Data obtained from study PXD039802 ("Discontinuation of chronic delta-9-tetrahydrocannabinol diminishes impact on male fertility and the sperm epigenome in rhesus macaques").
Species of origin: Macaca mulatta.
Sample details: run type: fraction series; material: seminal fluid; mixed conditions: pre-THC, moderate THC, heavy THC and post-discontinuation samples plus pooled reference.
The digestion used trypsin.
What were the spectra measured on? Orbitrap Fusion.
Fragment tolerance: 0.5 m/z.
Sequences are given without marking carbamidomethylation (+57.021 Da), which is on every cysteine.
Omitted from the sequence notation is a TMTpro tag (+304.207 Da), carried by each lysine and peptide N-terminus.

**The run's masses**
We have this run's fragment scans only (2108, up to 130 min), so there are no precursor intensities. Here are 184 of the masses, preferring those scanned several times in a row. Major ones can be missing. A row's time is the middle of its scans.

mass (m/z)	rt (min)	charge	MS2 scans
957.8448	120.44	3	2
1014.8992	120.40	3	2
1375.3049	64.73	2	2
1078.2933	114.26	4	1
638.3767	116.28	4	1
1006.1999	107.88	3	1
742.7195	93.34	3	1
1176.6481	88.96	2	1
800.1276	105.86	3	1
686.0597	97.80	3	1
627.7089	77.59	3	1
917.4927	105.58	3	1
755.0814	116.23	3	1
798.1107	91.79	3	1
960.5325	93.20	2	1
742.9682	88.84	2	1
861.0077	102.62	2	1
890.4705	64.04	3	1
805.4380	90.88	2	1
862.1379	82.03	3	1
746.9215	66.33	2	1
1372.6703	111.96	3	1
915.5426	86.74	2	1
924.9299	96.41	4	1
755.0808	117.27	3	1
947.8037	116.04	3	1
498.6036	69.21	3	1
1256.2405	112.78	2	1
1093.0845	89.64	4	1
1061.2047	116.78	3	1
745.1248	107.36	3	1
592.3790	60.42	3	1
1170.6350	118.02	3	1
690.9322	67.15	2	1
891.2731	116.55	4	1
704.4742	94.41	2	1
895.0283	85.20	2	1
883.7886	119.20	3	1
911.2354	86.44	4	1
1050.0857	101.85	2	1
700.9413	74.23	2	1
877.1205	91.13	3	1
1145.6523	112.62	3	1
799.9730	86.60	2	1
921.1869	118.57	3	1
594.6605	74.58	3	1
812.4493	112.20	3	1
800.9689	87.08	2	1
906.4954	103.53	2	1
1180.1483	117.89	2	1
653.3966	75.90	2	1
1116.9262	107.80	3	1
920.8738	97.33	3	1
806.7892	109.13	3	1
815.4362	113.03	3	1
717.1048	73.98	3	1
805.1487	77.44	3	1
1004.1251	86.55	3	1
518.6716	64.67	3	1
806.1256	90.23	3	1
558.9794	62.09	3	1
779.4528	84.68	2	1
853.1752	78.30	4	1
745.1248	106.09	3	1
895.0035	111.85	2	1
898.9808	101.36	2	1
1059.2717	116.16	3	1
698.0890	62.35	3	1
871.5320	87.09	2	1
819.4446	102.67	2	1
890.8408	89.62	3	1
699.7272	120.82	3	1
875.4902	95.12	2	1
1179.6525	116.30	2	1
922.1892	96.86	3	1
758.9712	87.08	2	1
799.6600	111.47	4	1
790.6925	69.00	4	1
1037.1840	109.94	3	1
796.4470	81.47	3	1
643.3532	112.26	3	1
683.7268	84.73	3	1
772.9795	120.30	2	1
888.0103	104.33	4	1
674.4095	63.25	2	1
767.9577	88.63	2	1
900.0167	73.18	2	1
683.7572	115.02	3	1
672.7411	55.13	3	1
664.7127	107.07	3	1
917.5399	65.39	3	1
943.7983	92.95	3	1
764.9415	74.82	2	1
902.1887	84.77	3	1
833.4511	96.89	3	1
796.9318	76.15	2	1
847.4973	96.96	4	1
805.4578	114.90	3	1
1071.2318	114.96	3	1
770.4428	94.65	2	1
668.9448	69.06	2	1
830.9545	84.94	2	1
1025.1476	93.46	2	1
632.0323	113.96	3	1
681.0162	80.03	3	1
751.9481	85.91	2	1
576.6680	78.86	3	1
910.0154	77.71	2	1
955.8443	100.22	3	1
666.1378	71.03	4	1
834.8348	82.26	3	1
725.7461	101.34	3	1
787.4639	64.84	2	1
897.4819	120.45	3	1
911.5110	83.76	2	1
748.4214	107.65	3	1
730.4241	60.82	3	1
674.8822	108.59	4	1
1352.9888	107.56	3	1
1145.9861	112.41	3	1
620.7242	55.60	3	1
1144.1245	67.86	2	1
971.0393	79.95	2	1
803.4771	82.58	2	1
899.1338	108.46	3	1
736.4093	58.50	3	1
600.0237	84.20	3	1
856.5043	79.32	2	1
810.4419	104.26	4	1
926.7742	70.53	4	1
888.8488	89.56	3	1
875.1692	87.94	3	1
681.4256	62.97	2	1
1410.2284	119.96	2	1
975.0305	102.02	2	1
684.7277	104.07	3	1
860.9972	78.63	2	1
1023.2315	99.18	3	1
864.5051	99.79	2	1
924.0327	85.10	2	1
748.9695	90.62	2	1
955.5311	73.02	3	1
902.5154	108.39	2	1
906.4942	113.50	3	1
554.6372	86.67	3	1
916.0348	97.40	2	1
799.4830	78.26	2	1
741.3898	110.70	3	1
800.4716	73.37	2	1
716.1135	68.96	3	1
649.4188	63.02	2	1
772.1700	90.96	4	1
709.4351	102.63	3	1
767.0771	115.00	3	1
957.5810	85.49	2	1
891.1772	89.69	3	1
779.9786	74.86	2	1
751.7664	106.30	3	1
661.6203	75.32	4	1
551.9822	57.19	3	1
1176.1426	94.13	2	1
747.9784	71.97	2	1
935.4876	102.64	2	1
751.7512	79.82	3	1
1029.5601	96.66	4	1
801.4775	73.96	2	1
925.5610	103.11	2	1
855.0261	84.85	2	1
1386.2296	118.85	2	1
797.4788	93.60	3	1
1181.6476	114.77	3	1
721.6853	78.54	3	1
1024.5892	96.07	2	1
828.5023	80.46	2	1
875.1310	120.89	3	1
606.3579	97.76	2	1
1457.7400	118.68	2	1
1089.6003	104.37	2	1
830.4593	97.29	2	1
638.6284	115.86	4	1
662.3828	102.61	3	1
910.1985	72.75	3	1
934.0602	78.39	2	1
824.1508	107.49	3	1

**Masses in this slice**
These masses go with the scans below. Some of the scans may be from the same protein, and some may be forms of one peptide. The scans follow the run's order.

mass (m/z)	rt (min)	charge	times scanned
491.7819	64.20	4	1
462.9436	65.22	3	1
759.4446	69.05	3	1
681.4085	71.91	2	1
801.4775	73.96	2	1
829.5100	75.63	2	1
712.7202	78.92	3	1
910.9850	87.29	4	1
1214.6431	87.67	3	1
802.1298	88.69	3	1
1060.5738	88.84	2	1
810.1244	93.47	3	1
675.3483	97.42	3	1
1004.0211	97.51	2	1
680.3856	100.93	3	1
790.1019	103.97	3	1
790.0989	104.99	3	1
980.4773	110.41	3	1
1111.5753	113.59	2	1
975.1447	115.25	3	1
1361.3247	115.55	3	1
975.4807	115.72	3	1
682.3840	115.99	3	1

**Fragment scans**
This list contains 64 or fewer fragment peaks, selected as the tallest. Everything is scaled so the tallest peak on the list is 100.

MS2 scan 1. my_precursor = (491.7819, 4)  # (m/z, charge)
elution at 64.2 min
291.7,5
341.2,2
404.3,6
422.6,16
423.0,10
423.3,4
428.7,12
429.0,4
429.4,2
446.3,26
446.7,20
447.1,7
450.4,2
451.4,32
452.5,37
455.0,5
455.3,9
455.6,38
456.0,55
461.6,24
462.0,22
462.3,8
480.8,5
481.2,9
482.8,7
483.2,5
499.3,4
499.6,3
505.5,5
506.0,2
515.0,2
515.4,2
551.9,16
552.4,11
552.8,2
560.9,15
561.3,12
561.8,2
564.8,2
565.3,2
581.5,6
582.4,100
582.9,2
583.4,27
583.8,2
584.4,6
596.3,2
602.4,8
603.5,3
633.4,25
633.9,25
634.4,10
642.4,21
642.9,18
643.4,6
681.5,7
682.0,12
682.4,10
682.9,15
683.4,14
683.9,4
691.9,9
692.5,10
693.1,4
Peptide candidates:
  VPTPHFHYVMK: 99%
Source protein: Ectonucleotide pyrophosphatase/phosphodiesterase family member 5 (ENPP5, G7MPH5)
Marked peaks: y1 +K 451.4, y2 +M 582.4, y6++ 564.8, y8++ +PH 682.0, b1 +V 404.3, b3 +PT 602.4, b7++ 560.9, b8++ +Y 642.4, b9++ +V 691.9, y7++ or b8-H2O++ 633.4, b3 isotope 603.5

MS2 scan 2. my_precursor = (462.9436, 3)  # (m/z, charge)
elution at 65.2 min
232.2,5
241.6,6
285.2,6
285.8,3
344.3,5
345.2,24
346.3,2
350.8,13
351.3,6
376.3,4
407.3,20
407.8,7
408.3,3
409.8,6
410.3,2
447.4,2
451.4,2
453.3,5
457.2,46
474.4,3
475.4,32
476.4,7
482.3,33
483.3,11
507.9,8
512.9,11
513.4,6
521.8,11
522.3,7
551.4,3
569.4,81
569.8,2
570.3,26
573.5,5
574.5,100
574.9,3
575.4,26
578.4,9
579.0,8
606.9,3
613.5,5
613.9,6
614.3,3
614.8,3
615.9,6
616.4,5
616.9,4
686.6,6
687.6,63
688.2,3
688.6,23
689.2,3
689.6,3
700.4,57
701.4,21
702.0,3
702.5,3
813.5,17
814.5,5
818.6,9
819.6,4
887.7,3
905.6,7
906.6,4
Peptide candidates:
  AVVLMSHLGR: 99%
Source protein: Phosphoglycerate kinase (PGK2, F7H0D2)
Marked peaks: y2 +GR 232.2, y3 +L 345.2, y4 +H 482.3, y5 +S 569.4, y5++ 285.2, y6 +M 700.4, y6++ 350.8, y7 +L 813.5, y7++ 407.3, b1 +A 376.3, b2 +V 475.4, b3 +V 574.5, b4 +L 687.6, b5 +M 818.6, b5++ 409.8, b6 +S 905.6, b6++ 453.3, b7++ +H 521.8, b8++ +L 578.4, b9++ +G 606.9, b7-H2O++ 512.9, a2 447.4, b2 isotope 476.4, y4 isotope 483.3, y6 isotope 701.4, y7 isotope 814.5, b5 isotope 819.6, b6 isotope 906.6

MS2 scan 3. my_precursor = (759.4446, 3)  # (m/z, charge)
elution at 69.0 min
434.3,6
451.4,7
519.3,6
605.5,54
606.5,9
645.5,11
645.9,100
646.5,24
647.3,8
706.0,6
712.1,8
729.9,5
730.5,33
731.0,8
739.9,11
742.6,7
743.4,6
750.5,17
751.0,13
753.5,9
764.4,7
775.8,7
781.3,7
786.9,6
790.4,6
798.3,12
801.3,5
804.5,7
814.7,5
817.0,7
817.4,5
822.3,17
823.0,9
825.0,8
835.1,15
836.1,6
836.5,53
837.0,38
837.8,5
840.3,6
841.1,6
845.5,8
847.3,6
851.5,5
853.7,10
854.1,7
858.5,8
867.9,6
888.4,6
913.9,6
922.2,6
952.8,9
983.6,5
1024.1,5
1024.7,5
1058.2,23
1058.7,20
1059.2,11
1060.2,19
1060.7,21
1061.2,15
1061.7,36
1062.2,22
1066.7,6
Peptide candidates:
  ELSWYQQKPGK: 95%
Source protein: a variant or close relative of Ig-like domain-containing protein (A0A1D5QRB6)
Marked peaks: y1 +K 451.4, y3 +PG 605.5, y8++ 822.3, y10++ +LS 922.2, b5 983.6, b8++ +QQK 836.5, prec-H2O+++ 753.5, y3 isotope 606.5

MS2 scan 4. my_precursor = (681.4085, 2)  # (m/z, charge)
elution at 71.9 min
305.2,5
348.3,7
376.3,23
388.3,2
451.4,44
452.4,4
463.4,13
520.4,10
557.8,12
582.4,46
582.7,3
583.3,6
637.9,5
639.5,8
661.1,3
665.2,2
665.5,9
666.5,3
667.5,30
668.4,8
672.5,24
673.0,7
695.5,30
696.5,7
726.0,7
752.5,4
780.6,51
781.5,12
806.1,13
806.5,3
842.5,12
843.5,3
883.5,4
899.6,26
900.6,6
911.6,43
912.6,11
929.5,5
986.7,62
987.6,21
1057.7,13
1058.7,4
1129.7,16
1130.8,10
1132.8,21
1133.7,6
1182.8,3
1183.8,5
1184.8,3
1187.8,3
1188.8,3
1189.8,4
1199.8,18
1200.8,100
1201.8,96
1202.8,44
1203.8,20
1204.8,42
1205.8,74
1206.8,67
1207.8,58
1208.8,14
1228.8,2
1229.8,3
Peptide candidates:
  ASGFLMK: 99%
Source protein: Phosphoglycerate kinase (PGK2, F7H0D2)
Marked peaks: y1 +K 451.4, y2 +M 582.4, y3 +L 695.5, y4 +F 842.5, y5 +G 899.6, y6 +S 986.7, b1 +A 376.3, b2 +S 463.4, b3 +G 520.4, b4 +F 667.5, b5 +L 780.6, b6 +M 911.6, a1 348.3, a4 639.5, a5 752.5, prec-H2O++ 672.5, y1 isotope 452.4, b4 isotope 668.4, y3 isotope 696.5, b5 isotope 781.5, y4 isotope 843.5, y5 isotope 900.6, b6 isotope 912.6, y6 isotope 987.6

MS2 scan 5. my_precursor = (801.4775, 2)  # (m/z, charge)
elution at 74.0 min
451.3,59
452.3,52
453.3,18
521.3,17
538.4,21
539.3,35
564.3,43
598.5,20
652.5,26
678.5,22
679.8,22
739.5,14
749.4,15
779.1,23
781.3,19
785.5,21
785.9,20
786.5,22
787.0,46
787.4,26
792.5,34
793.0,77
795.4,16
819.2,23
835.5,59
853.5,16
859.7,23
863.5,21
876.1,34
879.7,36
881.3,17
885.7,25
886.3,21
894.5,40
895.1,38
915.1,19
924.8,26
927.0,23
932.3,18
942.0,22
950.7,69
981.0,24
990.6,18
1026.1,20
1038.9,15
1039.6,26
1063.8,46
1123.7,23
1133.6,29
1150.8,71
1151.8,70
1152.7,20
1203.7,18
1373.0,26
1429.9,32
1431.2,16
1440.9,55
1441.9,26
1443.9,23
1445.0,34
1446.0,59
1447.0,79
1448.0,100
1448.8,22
Peptide candidates:
  FSISNANIK: 99%
Source protein: Bactericidal permeability-increasing protein (BPI, F6TIW3)
Marked peaks: y1 +K 451.3, y2 +I 564.3, y3 +N 678.5, y4 +A 749.4, y5 +N 863.5, y6 +S 950.7, y7 +I 1063.8, y8 +S 1150.8, b2 +FS 539.3, b3 +I 652.5, b4 +S 739.5, b5 +N 853.5, b6 +A 924.8, b2-H2O 521.3, b5-H2O 835.5, b8-H2O or y8-NH3 1133.6, prec-H2O++ 792.5

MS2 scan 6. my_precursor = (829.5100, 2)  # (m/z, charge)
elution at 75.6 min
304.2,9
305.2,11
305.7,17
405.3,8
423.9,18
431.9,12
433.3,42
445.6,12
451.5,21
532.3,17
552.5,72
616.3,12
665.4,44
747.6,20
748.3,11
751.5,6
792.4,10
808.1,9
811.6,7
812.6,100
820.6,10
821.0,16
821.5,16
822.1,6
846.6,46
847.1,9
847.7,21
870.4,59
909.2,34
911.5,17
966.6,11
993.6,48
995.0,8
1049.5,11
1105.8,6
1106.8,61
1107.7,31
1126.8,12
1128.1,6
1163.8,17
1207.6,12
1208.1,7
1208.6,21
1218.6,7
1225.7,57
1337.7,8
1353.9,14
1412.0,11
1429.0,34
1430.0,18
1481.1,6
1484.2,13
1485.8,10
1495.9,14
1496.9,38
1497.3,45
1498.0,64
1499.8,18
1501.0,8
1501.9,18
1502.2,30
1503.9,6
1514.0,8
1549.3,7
Peptide candidates:
  QVTNVFITK: 99%
Source protein: Ectonucleotide pyrophosphatase/phosphodiesterase family member 5 (ENPP5, G7MPH5)
Marked peaks: y1 +K 451.5, y2 +T 552.5, y3 +I 665.4, y4 +F 812.6, y5 +V 911.5, y7 +TN 1126.8, y8 +V 1225.7, b1 +Q 433.3, b2 +V 532.3, b4 +TN 747.6, b5 +V 846.6, b6 +F 993.6, b7 +I 1106.8, b3-NH3 616.3, a1 405.3, prec-H2O++ 820.6, b7 isotope 1107.7

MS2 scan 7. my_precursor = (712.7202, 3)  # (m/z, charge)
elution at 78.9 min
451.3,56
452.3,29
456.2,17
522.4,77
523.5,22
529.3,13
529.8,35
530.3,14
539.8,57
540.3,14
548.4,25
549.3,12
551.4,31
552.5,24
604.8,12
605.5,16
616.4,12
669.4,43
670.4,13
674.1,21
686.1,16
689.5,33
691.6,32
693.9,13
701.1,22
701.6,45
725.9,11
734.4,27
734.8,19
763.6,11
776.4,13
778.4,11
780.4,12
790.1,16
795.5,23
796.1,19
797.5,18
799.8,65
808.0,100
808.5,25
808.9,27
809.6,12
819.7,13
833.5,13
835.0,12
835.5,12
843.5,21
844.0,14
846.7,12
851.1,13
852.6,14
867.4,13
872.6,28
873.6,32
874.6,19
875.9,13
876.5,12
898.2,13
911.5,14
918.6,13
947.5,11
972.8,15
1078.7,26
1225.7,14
Peptide candidates:
  VATISGNMFNQM[Oxidation]AK: 99%
Source protein: Bis(monoacylglycero)phosphate synthase CLN5 (CLN5, A0A5F7ZD13)
Marked peaks: y1 +K 451.3, y2 +A 522.4, y3 +M[Oxidation] 669.4, y4 +Q 797.5, y5 +N 911.5, y6++ +F 529.8, b4 689.5, b5 +S 776.4, b6 +G 833.5, b7 +N 947.5, b8 +M 1078.7, b8++ 539.8, b9 +F 1225.7, b11++ +NQ 734.4, b12++ +M[Oxidation] 808.0, b13++ +A 843.5, a3 548.4, y2 isotope 523.5

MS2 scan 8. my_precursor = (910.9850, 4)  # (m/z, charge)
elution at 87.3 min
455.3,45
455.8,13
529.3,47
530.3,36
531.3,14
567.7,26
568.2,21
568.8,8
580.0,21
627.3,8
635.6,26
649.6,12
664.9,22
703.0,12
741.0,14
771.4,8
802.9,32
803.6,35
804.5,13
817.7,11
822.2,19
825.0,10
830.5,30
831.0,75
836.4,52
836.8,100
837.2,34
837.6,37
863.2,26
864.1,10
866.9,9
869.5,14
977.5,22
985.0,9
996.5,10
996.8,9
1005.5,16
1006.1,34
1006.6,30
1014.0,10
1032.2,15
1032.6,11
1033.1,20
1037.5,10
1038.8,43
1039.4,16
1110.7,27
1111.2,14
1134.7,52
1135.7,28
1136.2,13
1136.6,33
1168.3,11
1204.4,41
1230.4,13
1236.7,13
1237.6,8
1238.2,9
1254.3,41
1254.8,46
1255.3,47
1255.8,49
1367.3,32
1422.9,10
Peptide candidates:
  HKDFCNNLVTTAPLWTPQPPADPGSLR: 90%
Source protein: CD177 molecule (CD177, F7H098)
Marked peaks: y5 529.3, y9++ 455.3, y10 +Q 1037.5, y11 +P 1134.7, b4 1136.6, b12++ 1005.5, b14++ +PL 1110.7, b14+++ 741.0, b15+++ +W 802.9, b16++ +T 1254.3, b16+++ 836.8, y6-NH3 627.3, y11 isotope 1135.7

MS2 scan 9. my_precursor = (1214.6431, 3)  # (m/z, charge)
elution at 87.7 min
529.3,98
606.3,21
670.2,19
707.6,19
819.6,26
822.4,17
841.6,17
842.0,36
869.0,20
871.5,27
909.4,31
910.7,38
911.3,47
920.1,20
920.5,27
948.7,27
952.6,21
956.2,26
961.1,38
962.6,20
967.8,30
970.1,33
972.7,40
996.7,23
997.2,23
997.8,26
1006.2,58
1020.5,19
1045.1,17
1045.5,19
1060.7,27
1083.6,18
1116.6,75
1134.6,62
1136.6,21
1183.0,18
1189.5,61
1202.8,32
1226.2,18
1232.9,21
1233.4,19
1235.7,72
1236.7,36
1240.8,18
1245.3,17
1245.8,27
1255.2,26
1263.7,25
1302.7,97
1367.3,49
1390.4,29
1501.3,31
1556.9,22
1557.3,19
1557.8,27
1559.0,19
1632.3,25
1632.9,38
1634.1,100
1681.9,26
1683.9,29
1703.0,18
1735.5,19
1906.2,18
Peptide candidates:
  HKDFCNNLVTTAPLWTPQPPADPGSLR picked at isotope +1: 25%
  HKDFCN[Deamidated]NLVTTAPLWTPQPPADPGSLR: 20%
  HKDFCNN[Deamidated]LVTTAPLWTPQPPADPGSLR: 15%
  something else: 40%
Source protein: CD177 molecule (CD177, F7H098), if the peptide is right
Marked peaks (first sequence): y5 529.3, y9 909.4, y11 +PQ 1134.6, y12 +T 1235.7, y16 1703.0, b4 1136.6, b8++ 819.6, b11++ +VTT 970.1, b17++ 1302.7, b22++ 1556.9, b24++ +PG 1634.1, y10-NH3 1020.5, b13-H2O++ 1045.1, b16-H2O++ 1245.3, b9++ or b17+++ 869.0, y12 isotope 1236.7

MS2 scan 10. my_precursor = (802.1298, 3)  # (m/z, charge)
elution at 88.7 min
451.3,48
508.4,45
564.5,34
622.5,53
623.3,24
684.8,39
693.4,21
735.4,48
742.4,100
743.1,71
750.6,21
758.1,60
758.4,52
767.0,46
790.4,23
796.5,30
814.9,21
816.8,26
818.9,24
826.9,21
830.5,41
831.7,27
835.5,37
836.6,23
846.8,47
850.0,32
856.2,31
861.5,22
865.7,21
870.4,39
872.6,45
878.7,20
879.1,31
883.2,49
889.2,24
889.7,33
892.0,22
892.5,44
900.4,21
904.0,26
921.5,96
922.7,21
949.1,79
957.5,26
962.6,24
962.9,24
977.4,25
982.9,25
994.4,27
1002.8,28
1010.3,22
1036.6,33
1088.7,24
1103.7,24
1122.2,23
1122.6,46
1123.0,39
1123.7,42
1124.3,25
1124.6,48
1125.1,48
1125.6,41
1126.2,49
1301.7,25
Peptide candidates:
  VVSVLTVTHQDWLNGK: 99%
Source protein: Ig-like domain-containing protein (F7HL06)
Marked peaks: y1 +K 451.3, y2 +G 508.4, y3 +N 622.5, y4 +L 735.4, y5 +W 921.5, y6 +D 1036.6, y8 +HQ 1301.7, b7 1002.8, b8 +T 1103.7, b10++ +HQ 684.8, b11++ +D 742.4, b12++ +W 835.5, b13++ +L 892.5, b14++ +N 949.1, b15++ +G 977.4, b12-NH3++ or b12-H2O++ 826.9, y3 isotope 623.3, y5 isotope 922.7

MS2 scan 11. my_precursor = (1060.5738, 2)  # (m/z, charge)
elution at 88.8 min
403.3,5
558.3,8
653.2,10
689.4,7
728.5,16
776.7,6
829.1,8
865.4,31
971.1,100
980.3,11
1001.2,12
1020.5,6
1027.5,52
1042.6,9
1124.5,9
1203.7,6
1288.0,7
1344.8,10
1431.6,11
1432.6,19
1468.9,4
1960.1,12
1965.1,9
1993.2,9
Against scan 7, this peptide measures about 16.01 Da lighter. Shared peaks include that scan's b4 and b5. Shifted by that mass: scan 7's y3 to 653.2.
Peptide candidates:
  VATISGNMFNQMAK: 90%
Source protein: Bis(monoacylglycero)phosphate synthase CLN5 (CLN5, A0A5F7ZD13)
Marked peaks: y3 +MAK 653.2, y6 +FNQ 1042.6, y9 +GNM 1344.8, y10 +S 1431.6, b4 689.4, b5 +S 776.7, b3-H2O 558.3

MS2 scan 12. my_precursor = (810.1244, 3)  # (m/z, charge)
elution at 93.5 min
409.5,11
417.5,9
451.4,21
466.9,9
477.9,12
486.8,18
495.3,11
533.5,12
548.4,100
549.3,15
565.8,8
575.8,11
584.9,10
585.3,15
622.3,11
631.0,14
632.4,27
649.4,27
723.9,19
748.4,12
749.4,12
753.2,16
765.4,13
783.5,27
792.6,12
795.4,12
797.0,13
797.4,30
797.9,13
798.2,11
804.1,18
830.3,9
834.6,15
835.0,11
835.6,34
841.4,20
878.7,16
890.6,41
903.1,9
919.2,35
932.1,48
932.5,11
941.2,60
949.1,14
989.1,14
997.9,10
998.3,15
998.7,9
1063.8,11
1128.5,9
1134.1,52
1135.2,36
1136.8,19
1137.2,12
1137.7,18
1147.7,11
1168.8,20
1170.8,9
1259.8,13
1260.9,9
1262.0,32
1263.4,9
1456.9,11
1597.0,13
Peptide candidates:
  EVWNVSQLPVHWTPK: 99%
Source protein: CD177 molecule (CD177, F7H098)
Marked peaks: y1 +K 451.4, y2 +P 548.4, y3 +T 649.4, y4 +W 835.6, y7 +PVH 1168.8, y7++ 585.3, y14++ 998.3, b2 +EV 533.5, b5 +WNV 932.5, b7 +SQ 1147.7, b8++ +L 631.0, b10 +PV 1456.9, b11++ +H 797.4, b12++ +W 890.6, b13++ +T 941.2, b13-H2O++ 932.1, y3-NH3 or y8-H2O++ 632.4, y2 isotope 549.3

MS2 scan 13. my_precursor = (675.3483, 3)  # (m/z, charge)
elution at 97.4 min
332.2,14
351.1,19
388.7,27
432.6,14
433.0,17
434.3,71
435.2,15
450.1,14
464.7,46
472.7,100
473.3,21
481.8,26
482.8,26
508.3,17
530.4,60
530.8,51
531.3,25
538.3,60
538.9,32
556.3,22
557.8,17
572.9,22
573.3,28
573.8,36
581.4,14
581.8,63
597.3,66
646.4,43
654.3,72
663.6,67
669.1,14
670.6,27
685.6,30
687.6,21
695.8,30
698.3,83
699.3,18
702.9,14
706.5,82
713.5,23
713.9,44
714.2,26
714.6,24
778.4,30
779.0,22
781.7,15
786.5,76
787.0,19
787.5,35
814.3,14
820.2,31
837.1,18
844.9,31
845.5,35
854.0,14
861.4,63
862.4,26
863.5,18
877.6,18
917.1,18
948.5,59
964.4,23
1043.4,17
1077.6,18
Peptide candidates:
  M[Oxidation]GPGLSVLSYTYVCR picked at isotope +1: 99%
Source protein: CD177 molecule (CD177, F7H098)
Marked peaks: y3 +VCR 434.3, y4 +Y 597.3, y5 +T 698.3, y6 +Y 861.4, y7 +S 948.5, y14++ 786.5, b7++ 481.8, b8++ +L 538.3, b9++ +S 581.8, b10++ +Y 663.6, b11++ +T 713.9, b13++ +YV 844.9, prec-H2O+++ 669.1, y3 isotope 435.2, y5 isotope 699.3, y6 isotope 862.4

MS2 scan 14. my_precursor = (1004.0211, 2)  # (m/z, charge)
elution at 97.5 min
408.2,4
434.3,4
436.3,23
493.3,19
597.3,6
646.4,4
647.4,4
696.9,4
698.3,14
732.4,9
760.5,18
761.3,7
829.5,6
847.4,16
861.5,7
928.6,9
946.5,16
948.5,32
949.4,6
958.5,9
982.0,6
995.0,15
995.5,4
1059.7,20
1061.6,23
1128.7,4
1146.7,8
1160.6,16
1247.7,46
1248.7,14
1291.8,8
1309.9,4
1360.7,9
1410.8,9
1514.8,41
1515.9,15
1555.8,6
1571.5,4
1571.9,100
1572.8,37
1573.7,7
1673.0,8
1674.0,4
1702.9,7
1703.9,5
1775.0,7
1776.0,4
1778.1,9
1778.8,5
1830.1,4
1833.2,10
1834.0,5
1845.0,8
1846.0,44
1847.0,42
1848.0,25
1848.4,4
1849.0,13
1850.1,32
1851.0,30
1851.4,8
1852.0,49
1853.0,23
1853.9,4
Peptide candidates:
  MGPGLSVLSYTYVCR: 99%
Source protein: CD177 molecule (CD177, F7H098)
Marked peaks: y3 +VCR 434.3, y4 +Y 597.3, y5 +T 698.3, y6 +Y 861.5, y7 +S 948.5, y8 +L 1061.6, y9 +V 1160.6, y10 +S 1247.7, y11 +L 1360.7, y13 +PG 1514.8, y14 +G 1571.9, b1 +M 436.3, b2 +G 493.3, b4 +PG 647.4, b5 +L 760.5, b6 +S 847.4, b7 +V 946.5, b8 +L 1059.7, b9 +S 1146.7, b10 +Y 1309.9, b11 +T 1410.8, b13 +YV 1673.0, b14 +C 1833.2, b6-H2O 829.5, b7-H2O 928.6, b9-H2O 1128.7, b10-H2O 1291.8, b12-H2O 1555.8, a1 408.2, a5 732.4, prec-H2O++ 995.0, b5 isotope 761.3, y7 isotope 949.4, y10 isotope 1248.7, y13 isotope 1515.9, y14 isotope 1572.8, b13 isotope 1674.0, b14 isotope 1834.0

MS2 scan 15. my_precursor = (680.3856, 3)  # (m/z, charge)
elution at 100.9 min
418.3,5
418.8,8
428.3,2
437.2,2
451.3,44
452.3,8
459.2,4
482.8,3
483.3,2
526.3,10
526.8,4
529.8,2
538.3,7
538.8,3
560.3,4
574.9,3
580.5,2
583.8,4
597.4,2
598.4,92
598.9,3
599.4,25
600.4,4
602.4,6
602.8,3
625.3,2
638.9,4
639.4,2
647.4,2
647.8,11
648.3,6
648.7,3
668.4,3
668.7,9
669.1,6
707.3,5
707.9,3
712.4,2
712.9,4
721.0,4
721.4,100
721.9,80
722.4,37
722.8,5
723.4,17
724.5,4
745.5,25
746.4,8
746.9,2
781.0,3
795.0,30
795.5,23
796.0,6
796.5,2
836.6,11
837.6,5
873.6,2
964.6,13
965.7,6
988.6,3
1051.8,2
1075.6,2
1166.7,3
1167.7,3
Peptide candidates:
  IAAYIQSDQFFK: 99%
Source protein: glutathione transferase (GSTM3, A0A5F8ATQ8)
Marked peaks: y1 +K 451.3, y2 +F 598.4, y3 +F 745.5, y4 +Q 873.6, y5 +D 988.6, y6 +S 1075.6, y6++ 538.3, y7++ +Q 602.4, b1 +I 418.3, b3 +AA 560.3, b5 +YI 836.6, b6 +Q 964.6, b6++ 482.8, b7 +S 1051.8, b7++ 526.3, b8 +D 1166.7, b8++ 583.8, b9++ +Q 647.8, b10++ +F 721.4, b11++ +F 795.0, y1 isotope 452.3, y3 isotope 746.4, b5 isotope 837.6, b6 isotope 965.7

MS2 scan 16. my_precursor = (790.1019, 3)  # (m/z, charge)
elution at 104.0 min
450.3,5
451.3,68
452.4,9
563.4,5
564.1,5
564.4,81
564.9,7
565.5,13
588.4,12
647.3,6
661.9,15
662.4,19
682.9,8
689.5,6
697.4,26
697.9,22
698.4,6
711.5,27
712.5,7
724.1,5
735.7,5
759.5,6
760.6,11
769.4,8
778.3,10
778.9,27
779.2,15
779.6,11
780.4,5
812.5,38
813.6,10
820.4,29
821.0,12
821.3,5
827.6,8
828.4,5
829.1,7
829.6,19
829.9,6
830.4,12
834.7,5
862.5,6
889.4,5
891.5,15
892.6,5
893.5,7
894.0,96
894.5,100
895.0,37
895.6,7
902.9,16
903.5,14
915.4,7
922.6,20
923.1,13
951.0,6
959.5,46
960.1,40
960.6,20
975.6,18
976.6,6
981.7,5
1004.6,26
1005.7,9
Peptide candidates:
  VNEMIIGGGM[Oxidation]AYTFLK: 99%
Source protein: Phosphoglycerate kinase (PGK2, F7H0D2)
Marked peaks: y1 +K 451.3, y2 +L 564.4, y3 +F 711.5, y4 +T 812.5, y5 +Y 975.6, y10++ 682.9, b3 +VNE 647.3, b5 +MI 891.5, b6 +I 1004.6, b9++ +GGG 588.4, b10++ +M[Oxidation] 661.9, b11++ +A 697.4, b12++ +Y 778.9, b13++ +T 829.6, b14++ +F 902.9, b15++ +L 959.5, b13-H2O++ 820.4, b14-H2O++ 894.0, y1 isotope 452.4, y3 isotope 712.5, y4 isotope 813.6, b5 isotope 892.6, b6 isotope 1005.7

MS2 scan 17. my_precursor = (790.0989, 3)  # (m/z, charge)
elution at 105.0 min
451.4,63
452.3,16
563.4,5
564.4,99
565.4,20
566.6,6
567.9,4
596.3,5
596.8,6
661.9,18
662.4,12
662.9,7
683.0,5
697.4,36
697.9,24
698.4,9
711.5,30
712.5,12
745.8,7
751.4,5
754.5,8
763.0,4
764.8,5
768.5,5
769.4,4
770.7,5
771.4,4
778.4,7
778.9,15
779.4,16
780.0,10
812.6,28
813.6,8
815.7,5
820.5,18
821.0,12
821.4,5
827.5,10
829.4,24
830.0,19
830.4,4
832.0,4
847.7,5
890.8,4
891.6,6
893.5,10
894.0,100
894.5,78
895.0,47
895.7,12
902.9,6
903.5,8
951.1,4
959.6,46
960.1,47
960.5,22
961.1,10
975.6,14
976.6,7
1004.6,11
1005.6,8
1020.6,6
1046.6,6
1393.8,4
Same precursor as scan 16. Shared peaks include scan 16's b14++, b15++, y1, y2, y3, y4, y5 and y10++.
Peptide candidates:
  VNEMIIGGGM[Oxidation]AYTFLK: 75%
  VNEM[Oxidation]IIGGGMAYTFLK: 20%
The fragments leave the site open.
Source protein: Phosphoglycerate kinase (PGK2, F7H0D2)
Marked peaks (first sequence): y1 +K 451.4, y2 +L 564.4, y3 +F 711.5, y4 +T 812.6, y5 +Y 975.6, y6 +A 1046.6, y10++ 683.0, b4 778.4, b5 +I 891.6, b6 +I 1004.6, b10++ 661.9, b11 +A 1393.8, b11++ 697.4, b12++ +Y 779.4, b13++ +T 829.4, b14++ +F 902.9, b15++ +L 959.6, b13-H2O++ 820.5, b14-H2O++ 894.0, y1 isotope 452.3, y2 isotope 565.4, y3 isotope 712.5, y4 isotope 813.6, b6 isotope 1005.6

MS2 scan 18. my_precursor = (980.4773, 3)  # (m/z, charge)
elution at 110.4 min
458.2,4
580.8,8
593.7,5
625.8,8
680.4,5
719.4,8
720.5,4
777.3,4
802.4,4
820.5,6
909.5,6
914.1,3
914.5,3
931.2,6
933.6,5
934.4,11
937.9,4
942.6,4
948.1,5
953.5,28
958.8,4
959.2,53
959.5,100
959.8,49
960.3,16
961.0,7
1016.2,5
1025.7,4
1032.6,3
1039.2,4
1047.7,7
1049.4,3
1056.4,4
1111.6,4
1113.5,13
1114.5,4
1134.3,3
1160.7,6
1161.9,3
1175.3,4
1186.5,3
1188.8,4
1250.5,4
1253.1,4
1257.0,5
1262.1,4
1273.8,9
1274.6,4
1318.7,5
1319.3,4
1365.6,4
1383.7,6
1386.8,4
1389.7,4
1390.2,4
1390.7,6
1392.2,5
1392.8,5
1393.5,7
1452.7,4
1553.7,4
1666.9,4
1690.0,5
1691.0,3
Peptide candidates:
  LWDTLNLIITSDHGM[Oxidation]TQCSEER: 99%
Source protein: Ectonucleotide pyrophosphatase/phosphodiesterase family member 5 (ENPP5, G7MPH5)
Marked peaks: y5 680.4, y7 +TQ 909.5, y8 +M[Oxidation] 1056.4, y9 +G 1113.5, y10 +H 1250.5, y11 +D 1365.6, y12 +S 1452.7, y13 +T 1553.7, y13++ 777.3, y14 +I 1666.9, b3 +LWD 719.4, b4 +T 820.5, b5 +L 933.6, b6 +N 1047.7, b7 +L 1160.7, b7++ 580.8, b8 +I 1273.8, b9 +I 1386.8, b12 +TSD 1690.0, b13++ +H 914.1, b14++ +G 942.6, b15++ +M[Oxidation] 1016.2, b20++ 1318.7, b14-NH3++ 934.4, b3 isotope 720.5, y9 isotope 1114.5, b7 isotope 1161.9, b8 isotope 1274.6, b12 isotope 1691.0

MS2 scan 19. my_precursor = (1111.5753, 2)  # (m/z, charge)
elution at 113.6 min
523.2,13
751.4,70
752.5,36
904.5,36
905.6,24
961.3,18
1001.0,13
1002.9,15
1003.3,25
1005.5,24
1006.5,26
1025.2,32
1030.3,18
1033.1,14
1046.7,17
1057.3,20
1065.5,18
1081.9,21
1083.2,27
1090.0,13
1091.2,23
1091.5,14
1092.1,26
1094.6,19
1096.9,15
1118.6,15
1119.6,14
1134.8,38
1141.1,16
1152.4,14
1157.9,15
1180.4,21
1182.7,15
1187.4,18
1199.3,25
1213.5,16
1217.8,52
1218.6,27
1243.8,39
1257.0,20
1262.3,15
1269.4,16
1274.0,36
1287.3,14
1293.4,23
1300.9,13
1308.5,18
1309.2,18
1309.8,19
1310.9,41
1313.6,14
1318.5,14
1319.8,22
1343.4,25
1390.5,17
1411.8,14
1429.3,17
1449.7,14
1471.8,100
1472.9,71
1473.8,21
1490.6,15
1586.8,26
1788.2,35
Peptide candidates:
  MSLDYGFVTPLTSMSIR: 90%
Source protein: Inter-alpha-trypsin inhibitor heavy chain H1 (ITIH1, F7GAT9)
Marked peaks: y8 904.5, y9 +T 1005.5, y13 1471.8, y14 +D 1586.8, b2 +MS 523.2, b4 +LD 751.4, b7 +YGF 1118.6, b8 +V 1217.8, b4 isotope 752.5, y8 isotope 905.6, y13 isotope 1472.9

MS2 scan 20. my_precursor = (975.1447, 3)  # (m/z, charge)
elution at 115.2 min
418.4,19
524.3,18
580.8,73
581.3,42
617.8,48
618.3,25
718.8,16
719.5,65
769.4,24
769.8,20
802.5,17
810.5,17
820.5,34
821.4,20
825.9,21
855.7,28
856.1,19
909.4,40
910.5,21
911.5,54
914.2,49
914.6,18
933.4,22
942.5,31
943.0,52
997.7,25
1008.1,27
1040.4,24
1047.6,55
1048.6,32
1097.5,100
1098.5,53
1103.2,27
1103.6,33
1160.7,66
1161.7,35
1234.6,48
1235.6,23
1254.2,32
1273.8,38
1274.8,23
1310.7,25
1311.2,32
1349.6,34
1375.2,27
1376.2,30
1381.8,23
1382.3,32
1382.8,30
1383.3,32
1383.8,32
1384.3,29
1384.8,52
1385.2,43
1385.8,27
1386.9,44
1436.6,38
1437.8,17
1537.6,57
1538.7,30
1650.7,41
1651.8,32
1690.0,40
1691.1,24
Against scan 18, the neutral mass is about 16.00 Da lighter. Recurring here: that scan's b4, b6, b8, b9, b12, b13++, b14++ and y7. Moved by the same mass, divided by the ion's charge: that scan's b15++ to 1008.1, b20++ to 1310.7, y8 to 1040.4, y9 to 1097.5, y10 to 1234.6.
Peptide candidates:
  LWDTLNLIITSDHGMTQCSEER: 99%
Source protein: Ectonucleotide pyrophosphatase/phosphodiesterase family member 5 (ENPP5, G7MPH5)
Marked peaks: y7 909.4, y8 +M 1040.4, y9 +G 1097.5, y10 +H 1234.6, y10++ 617.8, y11 +D 1349.6, y12 +S 1436.6, y12++ 718.8, y13 +T 1537.6, y13++ 769.4, y14 +I 1650.7, y14++ 825.9, y19++ 1103.2, b1 +L 418.4, b3 +WD 719.5, b4 +T 820.5, b6 +LN 1047.6, b6++ 524.3, b8 +LI 1273.8, b9 +I 1386.9, b12 +TSD 1690.0, b13++ +H 914.2, b14++ +G 942.5, b15++ +M 1008.1, b20++ 1310.7, b21++ +E 1375.2, b4-H2O 802.5, b7 or y20++ 1160.7, b4 isotope 821.4, y7 isotope 910.5, b6 isotope 1048.6, y9 isotope 1098.5, y10 isotope 1235.6, b8 isotope 1274.8, y12 isotope 1437.8, y13 isotope 1538.7, y14 isotope 1651.8, b12 isotope 1691.1

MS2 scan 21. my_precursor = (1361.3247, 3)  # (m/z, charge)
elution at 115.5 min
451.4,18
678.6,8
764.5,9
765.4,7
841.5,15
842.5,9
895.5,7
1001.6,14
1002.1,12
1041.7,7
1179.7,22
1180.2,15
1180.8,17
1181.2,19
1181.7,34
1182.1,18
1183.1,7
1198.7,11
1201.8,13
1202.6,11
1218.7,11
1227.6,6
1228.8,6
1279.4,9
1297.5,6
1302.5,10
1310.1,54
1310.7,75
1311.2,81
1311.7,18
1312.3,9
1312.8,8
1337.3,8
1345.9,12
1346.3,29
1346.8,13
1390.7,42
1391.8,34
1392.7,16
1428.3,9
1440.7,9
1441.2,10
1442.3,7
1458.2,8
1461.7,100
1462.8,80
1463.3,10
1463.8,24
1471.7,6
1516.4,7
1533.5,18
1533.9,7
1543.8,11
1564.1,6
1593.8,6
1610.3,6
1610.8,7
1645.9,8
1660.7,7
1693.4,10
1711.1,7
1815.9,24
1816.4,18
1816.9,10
Peptide candidates:
  SSWVMTCAYAPSGNFVACGGLDNMCSIYNLK: 90%
Source protein: G protein subunit beta 3 (GNB3, F7CTP1)
Marked peaks: y1 +K 451.4, y3 +NL 678.6, y4 +Y 841.5, y6 +SI 1041.7, y7 +C 1201.8, y21++ 1311.2, y22++ +A 1346.8, y23++ +Y 1428.3, b4 764.5, b5 +M 895.5, b8 +TCA 1227.6, b9 +Y 1390.7, b10 +A 1461.7, b12 +PS 1645.9, b24++ 1441.2, b30++ 1816.4, y15-H2O++ 1001.6, y18-H2O++ 1181.7, y25++ or y10-H2O 1543.8, y4 isotope 842.5, y7 isotope 1202.6, b9 isotope 1391.8, b10 isotope 1462.8

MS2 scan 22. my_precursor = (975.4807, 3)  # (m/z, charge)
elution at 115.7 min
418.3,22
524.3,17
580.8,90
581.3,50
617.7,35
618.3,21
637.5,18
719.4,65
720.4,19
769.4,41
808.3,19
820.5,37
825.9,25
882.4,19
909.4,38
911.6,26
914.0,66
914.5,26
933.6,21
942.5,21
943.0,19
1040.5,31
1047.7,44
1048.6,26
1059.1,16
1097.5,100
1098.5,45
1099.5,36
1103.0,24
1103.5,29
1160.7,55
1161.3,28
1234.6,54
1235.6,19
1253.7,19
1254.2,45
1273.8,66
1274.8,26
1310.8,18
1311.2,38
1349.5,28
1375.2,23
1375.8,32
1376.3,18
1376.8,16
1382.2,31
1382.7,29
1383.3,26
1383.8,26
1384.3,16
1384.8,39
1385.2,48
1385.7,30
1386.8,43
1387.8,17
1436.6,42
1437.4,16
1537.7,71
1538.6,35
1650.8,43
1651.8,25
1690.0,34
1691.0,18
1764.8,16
Peptide candidates:
  LWDTLNLIITSDHGMTQCSEER picked at isotope +1: 90%
Source protein: Ectonucleotide pyrophosphatase/phosphodiesterase family member 5 (ENPP5, G7MPH5)
Marked peaks: y6 808.3, y7 +T 909.4, y8 +M 1040.5, y9 +G 1097.5, y10 +H 1234.6, y11 +D 1349.5, y12 +S 1436.6, y13 +T 1537.7, y13++ 769.4, y14 +I 1650.8, y14++ 825.9, y15++ +I 882.4, y19++ 1103.0, y21++ +WD 1253.7, b1 +L 418.3, b4 +WDT 820.5, b5 +L 933.6, b6 +N 1047.7, b6++ 524.3, b8 +LI 1273.8, b8++ 637.5, b9 +I 1386.8, b12 +TSD 1690.0, b13++ +H 914.0, b14++ +G 942.5, b20++ 1310.8, b21++ +E 1375.2, b7 or y20++ 1160.7, b6 isotope 1048.6, y9 isotope 1098.5, y10 isotope 1235.6, b8 isotope 1274.8, b9 isotope 1387.8, y12 isotope 1437.4, y13 isotope 1538.6, y14 isotope 1651.8, b12 isotope 1691.0

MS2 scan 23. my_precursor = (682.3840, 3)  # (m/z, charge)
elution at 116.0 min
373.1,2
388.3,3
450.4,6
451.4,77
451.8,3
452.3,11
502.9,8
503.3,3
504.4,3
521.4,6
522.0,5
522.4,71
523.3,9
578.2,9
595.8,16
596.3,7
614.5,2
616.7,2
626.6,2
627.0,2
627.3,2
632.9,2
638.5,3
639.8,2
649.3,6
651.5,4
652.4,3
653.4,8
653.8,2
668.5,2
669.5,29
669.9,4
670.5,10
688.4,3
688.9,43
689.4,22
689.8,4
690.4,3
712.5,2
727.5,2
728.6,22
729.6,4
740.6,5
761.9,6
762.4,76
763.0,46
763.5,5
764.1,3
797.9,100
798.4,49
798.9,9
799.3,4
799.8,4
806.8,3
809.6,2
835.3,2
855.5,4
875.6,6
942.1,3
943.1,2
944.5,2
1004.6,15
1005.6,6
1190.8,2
Peptide candidates:
  GPLGVFEWDAFAK: 99%
Source protein: Phosphoglycerate kinase (PGK2, F7H0D2)
Marked peaks: y1 +K 451.4, y2 +A 522.4, y3 +F 669.5, y4 +A 740.6, y5 +D 855.5, y6++ +W 521.4, b6 875.6, b7 +E 1004.6, b7++ 502.9, b8 +W 1190.8, b8++ 595.8, b9++ +D 653.4, b10++ +A 688.9, b11++ +F 762.4, b12++ +A 797.9, y3-H2O 651.5, b5 or y10-H2O++ 728.6, y2 isotope 523.3, b7 isotope 1005.6

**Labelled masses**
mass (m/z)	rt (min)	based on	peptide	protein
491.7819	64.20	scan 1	VPTPHFHYVMK	ENPP5
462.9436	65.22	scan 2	AVVLMSHLGR	PGK2
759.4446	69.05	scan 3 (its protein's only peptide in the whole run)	ELSWYQQKPGK	a variant or close relative of Ig-like domain-containing protein (A0A1D5QRB6) (rests on one peptide)
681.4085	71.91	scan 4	ASGFLMK	PGK2
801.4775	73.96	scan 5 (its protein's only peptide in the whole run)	FSISNANIK	BPI (rests on one peptide)
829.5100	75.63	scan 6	QVTNVFITK	ENPP5
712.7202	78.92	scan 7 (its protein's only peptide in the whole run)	VATISGNMFNQM[Oxidation]AK	CLN5 (rests on one peptide)
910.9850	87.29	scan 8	HKDFCNNLVTTAPLWTPQPPADPGSLR	CD177
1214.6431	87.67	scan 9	HKDFCNNLVTTAPLWTPQPPADPGSLR picked at isotope +1 (only a guess)	CD177, if the peptide is right
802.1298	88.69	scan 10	VVSVLTVTHQDWLNGK	Ig-like domain-containing protein (F7HL06)
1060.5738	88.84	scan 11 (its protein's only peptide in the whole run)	VATISGNMFNQMAK	CLN5 (rests on one peptide)
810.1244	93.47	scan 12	EVWNVSQLPVHWTPK	CD177
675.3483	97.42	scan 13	M[Oxidation]GPGLSVLSYTYVCR picked at isotope +1	CD177
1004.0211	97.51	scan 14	MGPGLSVLSYTYVCR	CD177
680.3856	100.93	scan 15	IAAYIQSDQFFK	GSTM3
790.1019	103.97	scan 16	VNEMIIGGGM[Oxidation]AYTFLK	PGK2
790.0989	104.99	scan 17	VNEMIIGGGM[Oxidation]AYTFLK (site uncertain)	PGK2
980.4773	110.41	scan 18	LWDTLNLIITSDHGM[Oxidation]TQCSEER	ENPP5
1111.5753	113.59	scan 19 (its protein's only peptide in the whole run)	MSLDYGFVTPLTSMSIR	ITIH1 (rests on one peptide)
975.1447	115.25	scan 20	LWDTLNLIITSDHGMTQCSEER	ENPP5
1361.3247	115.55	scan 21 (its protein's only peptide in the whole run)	SSWVMTCAYAPSGNFVACGGLDNMCSIYNLK	GNB3 (rests on one peptide)
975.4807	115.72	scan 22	LWDTLNLIITSDHGMTQCSEER picked at isotope +1	ENPP5
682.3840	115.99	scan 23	GPLGVFEWDAFAK	PGK2

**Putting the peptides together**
- Scans 1, 6, 18, 20 and 22: 3 peptides of Ectonucleotide pyrophosphatase/phosphodiesterase family member 5 (ENPP5, G7MPH5). These scans cover residues 46-56, 63-71 and 227-248 of its 477 residues.
- Scans 2, 4, 16, 17 and 23: 4 peptides of Phosphoglycerate kinase (PGK2, F7H0D2). These scans cover residues 37-46, 165-171, 211-226 and 318-330 of its 377 residues.
- Scans 8, 12, 13 and 14: 3 peptides of CD177 molecule (CD177, F7H098). These scans cover residues 115-156 and 244-258 of its 424 residues. Scan 9 may belong here too.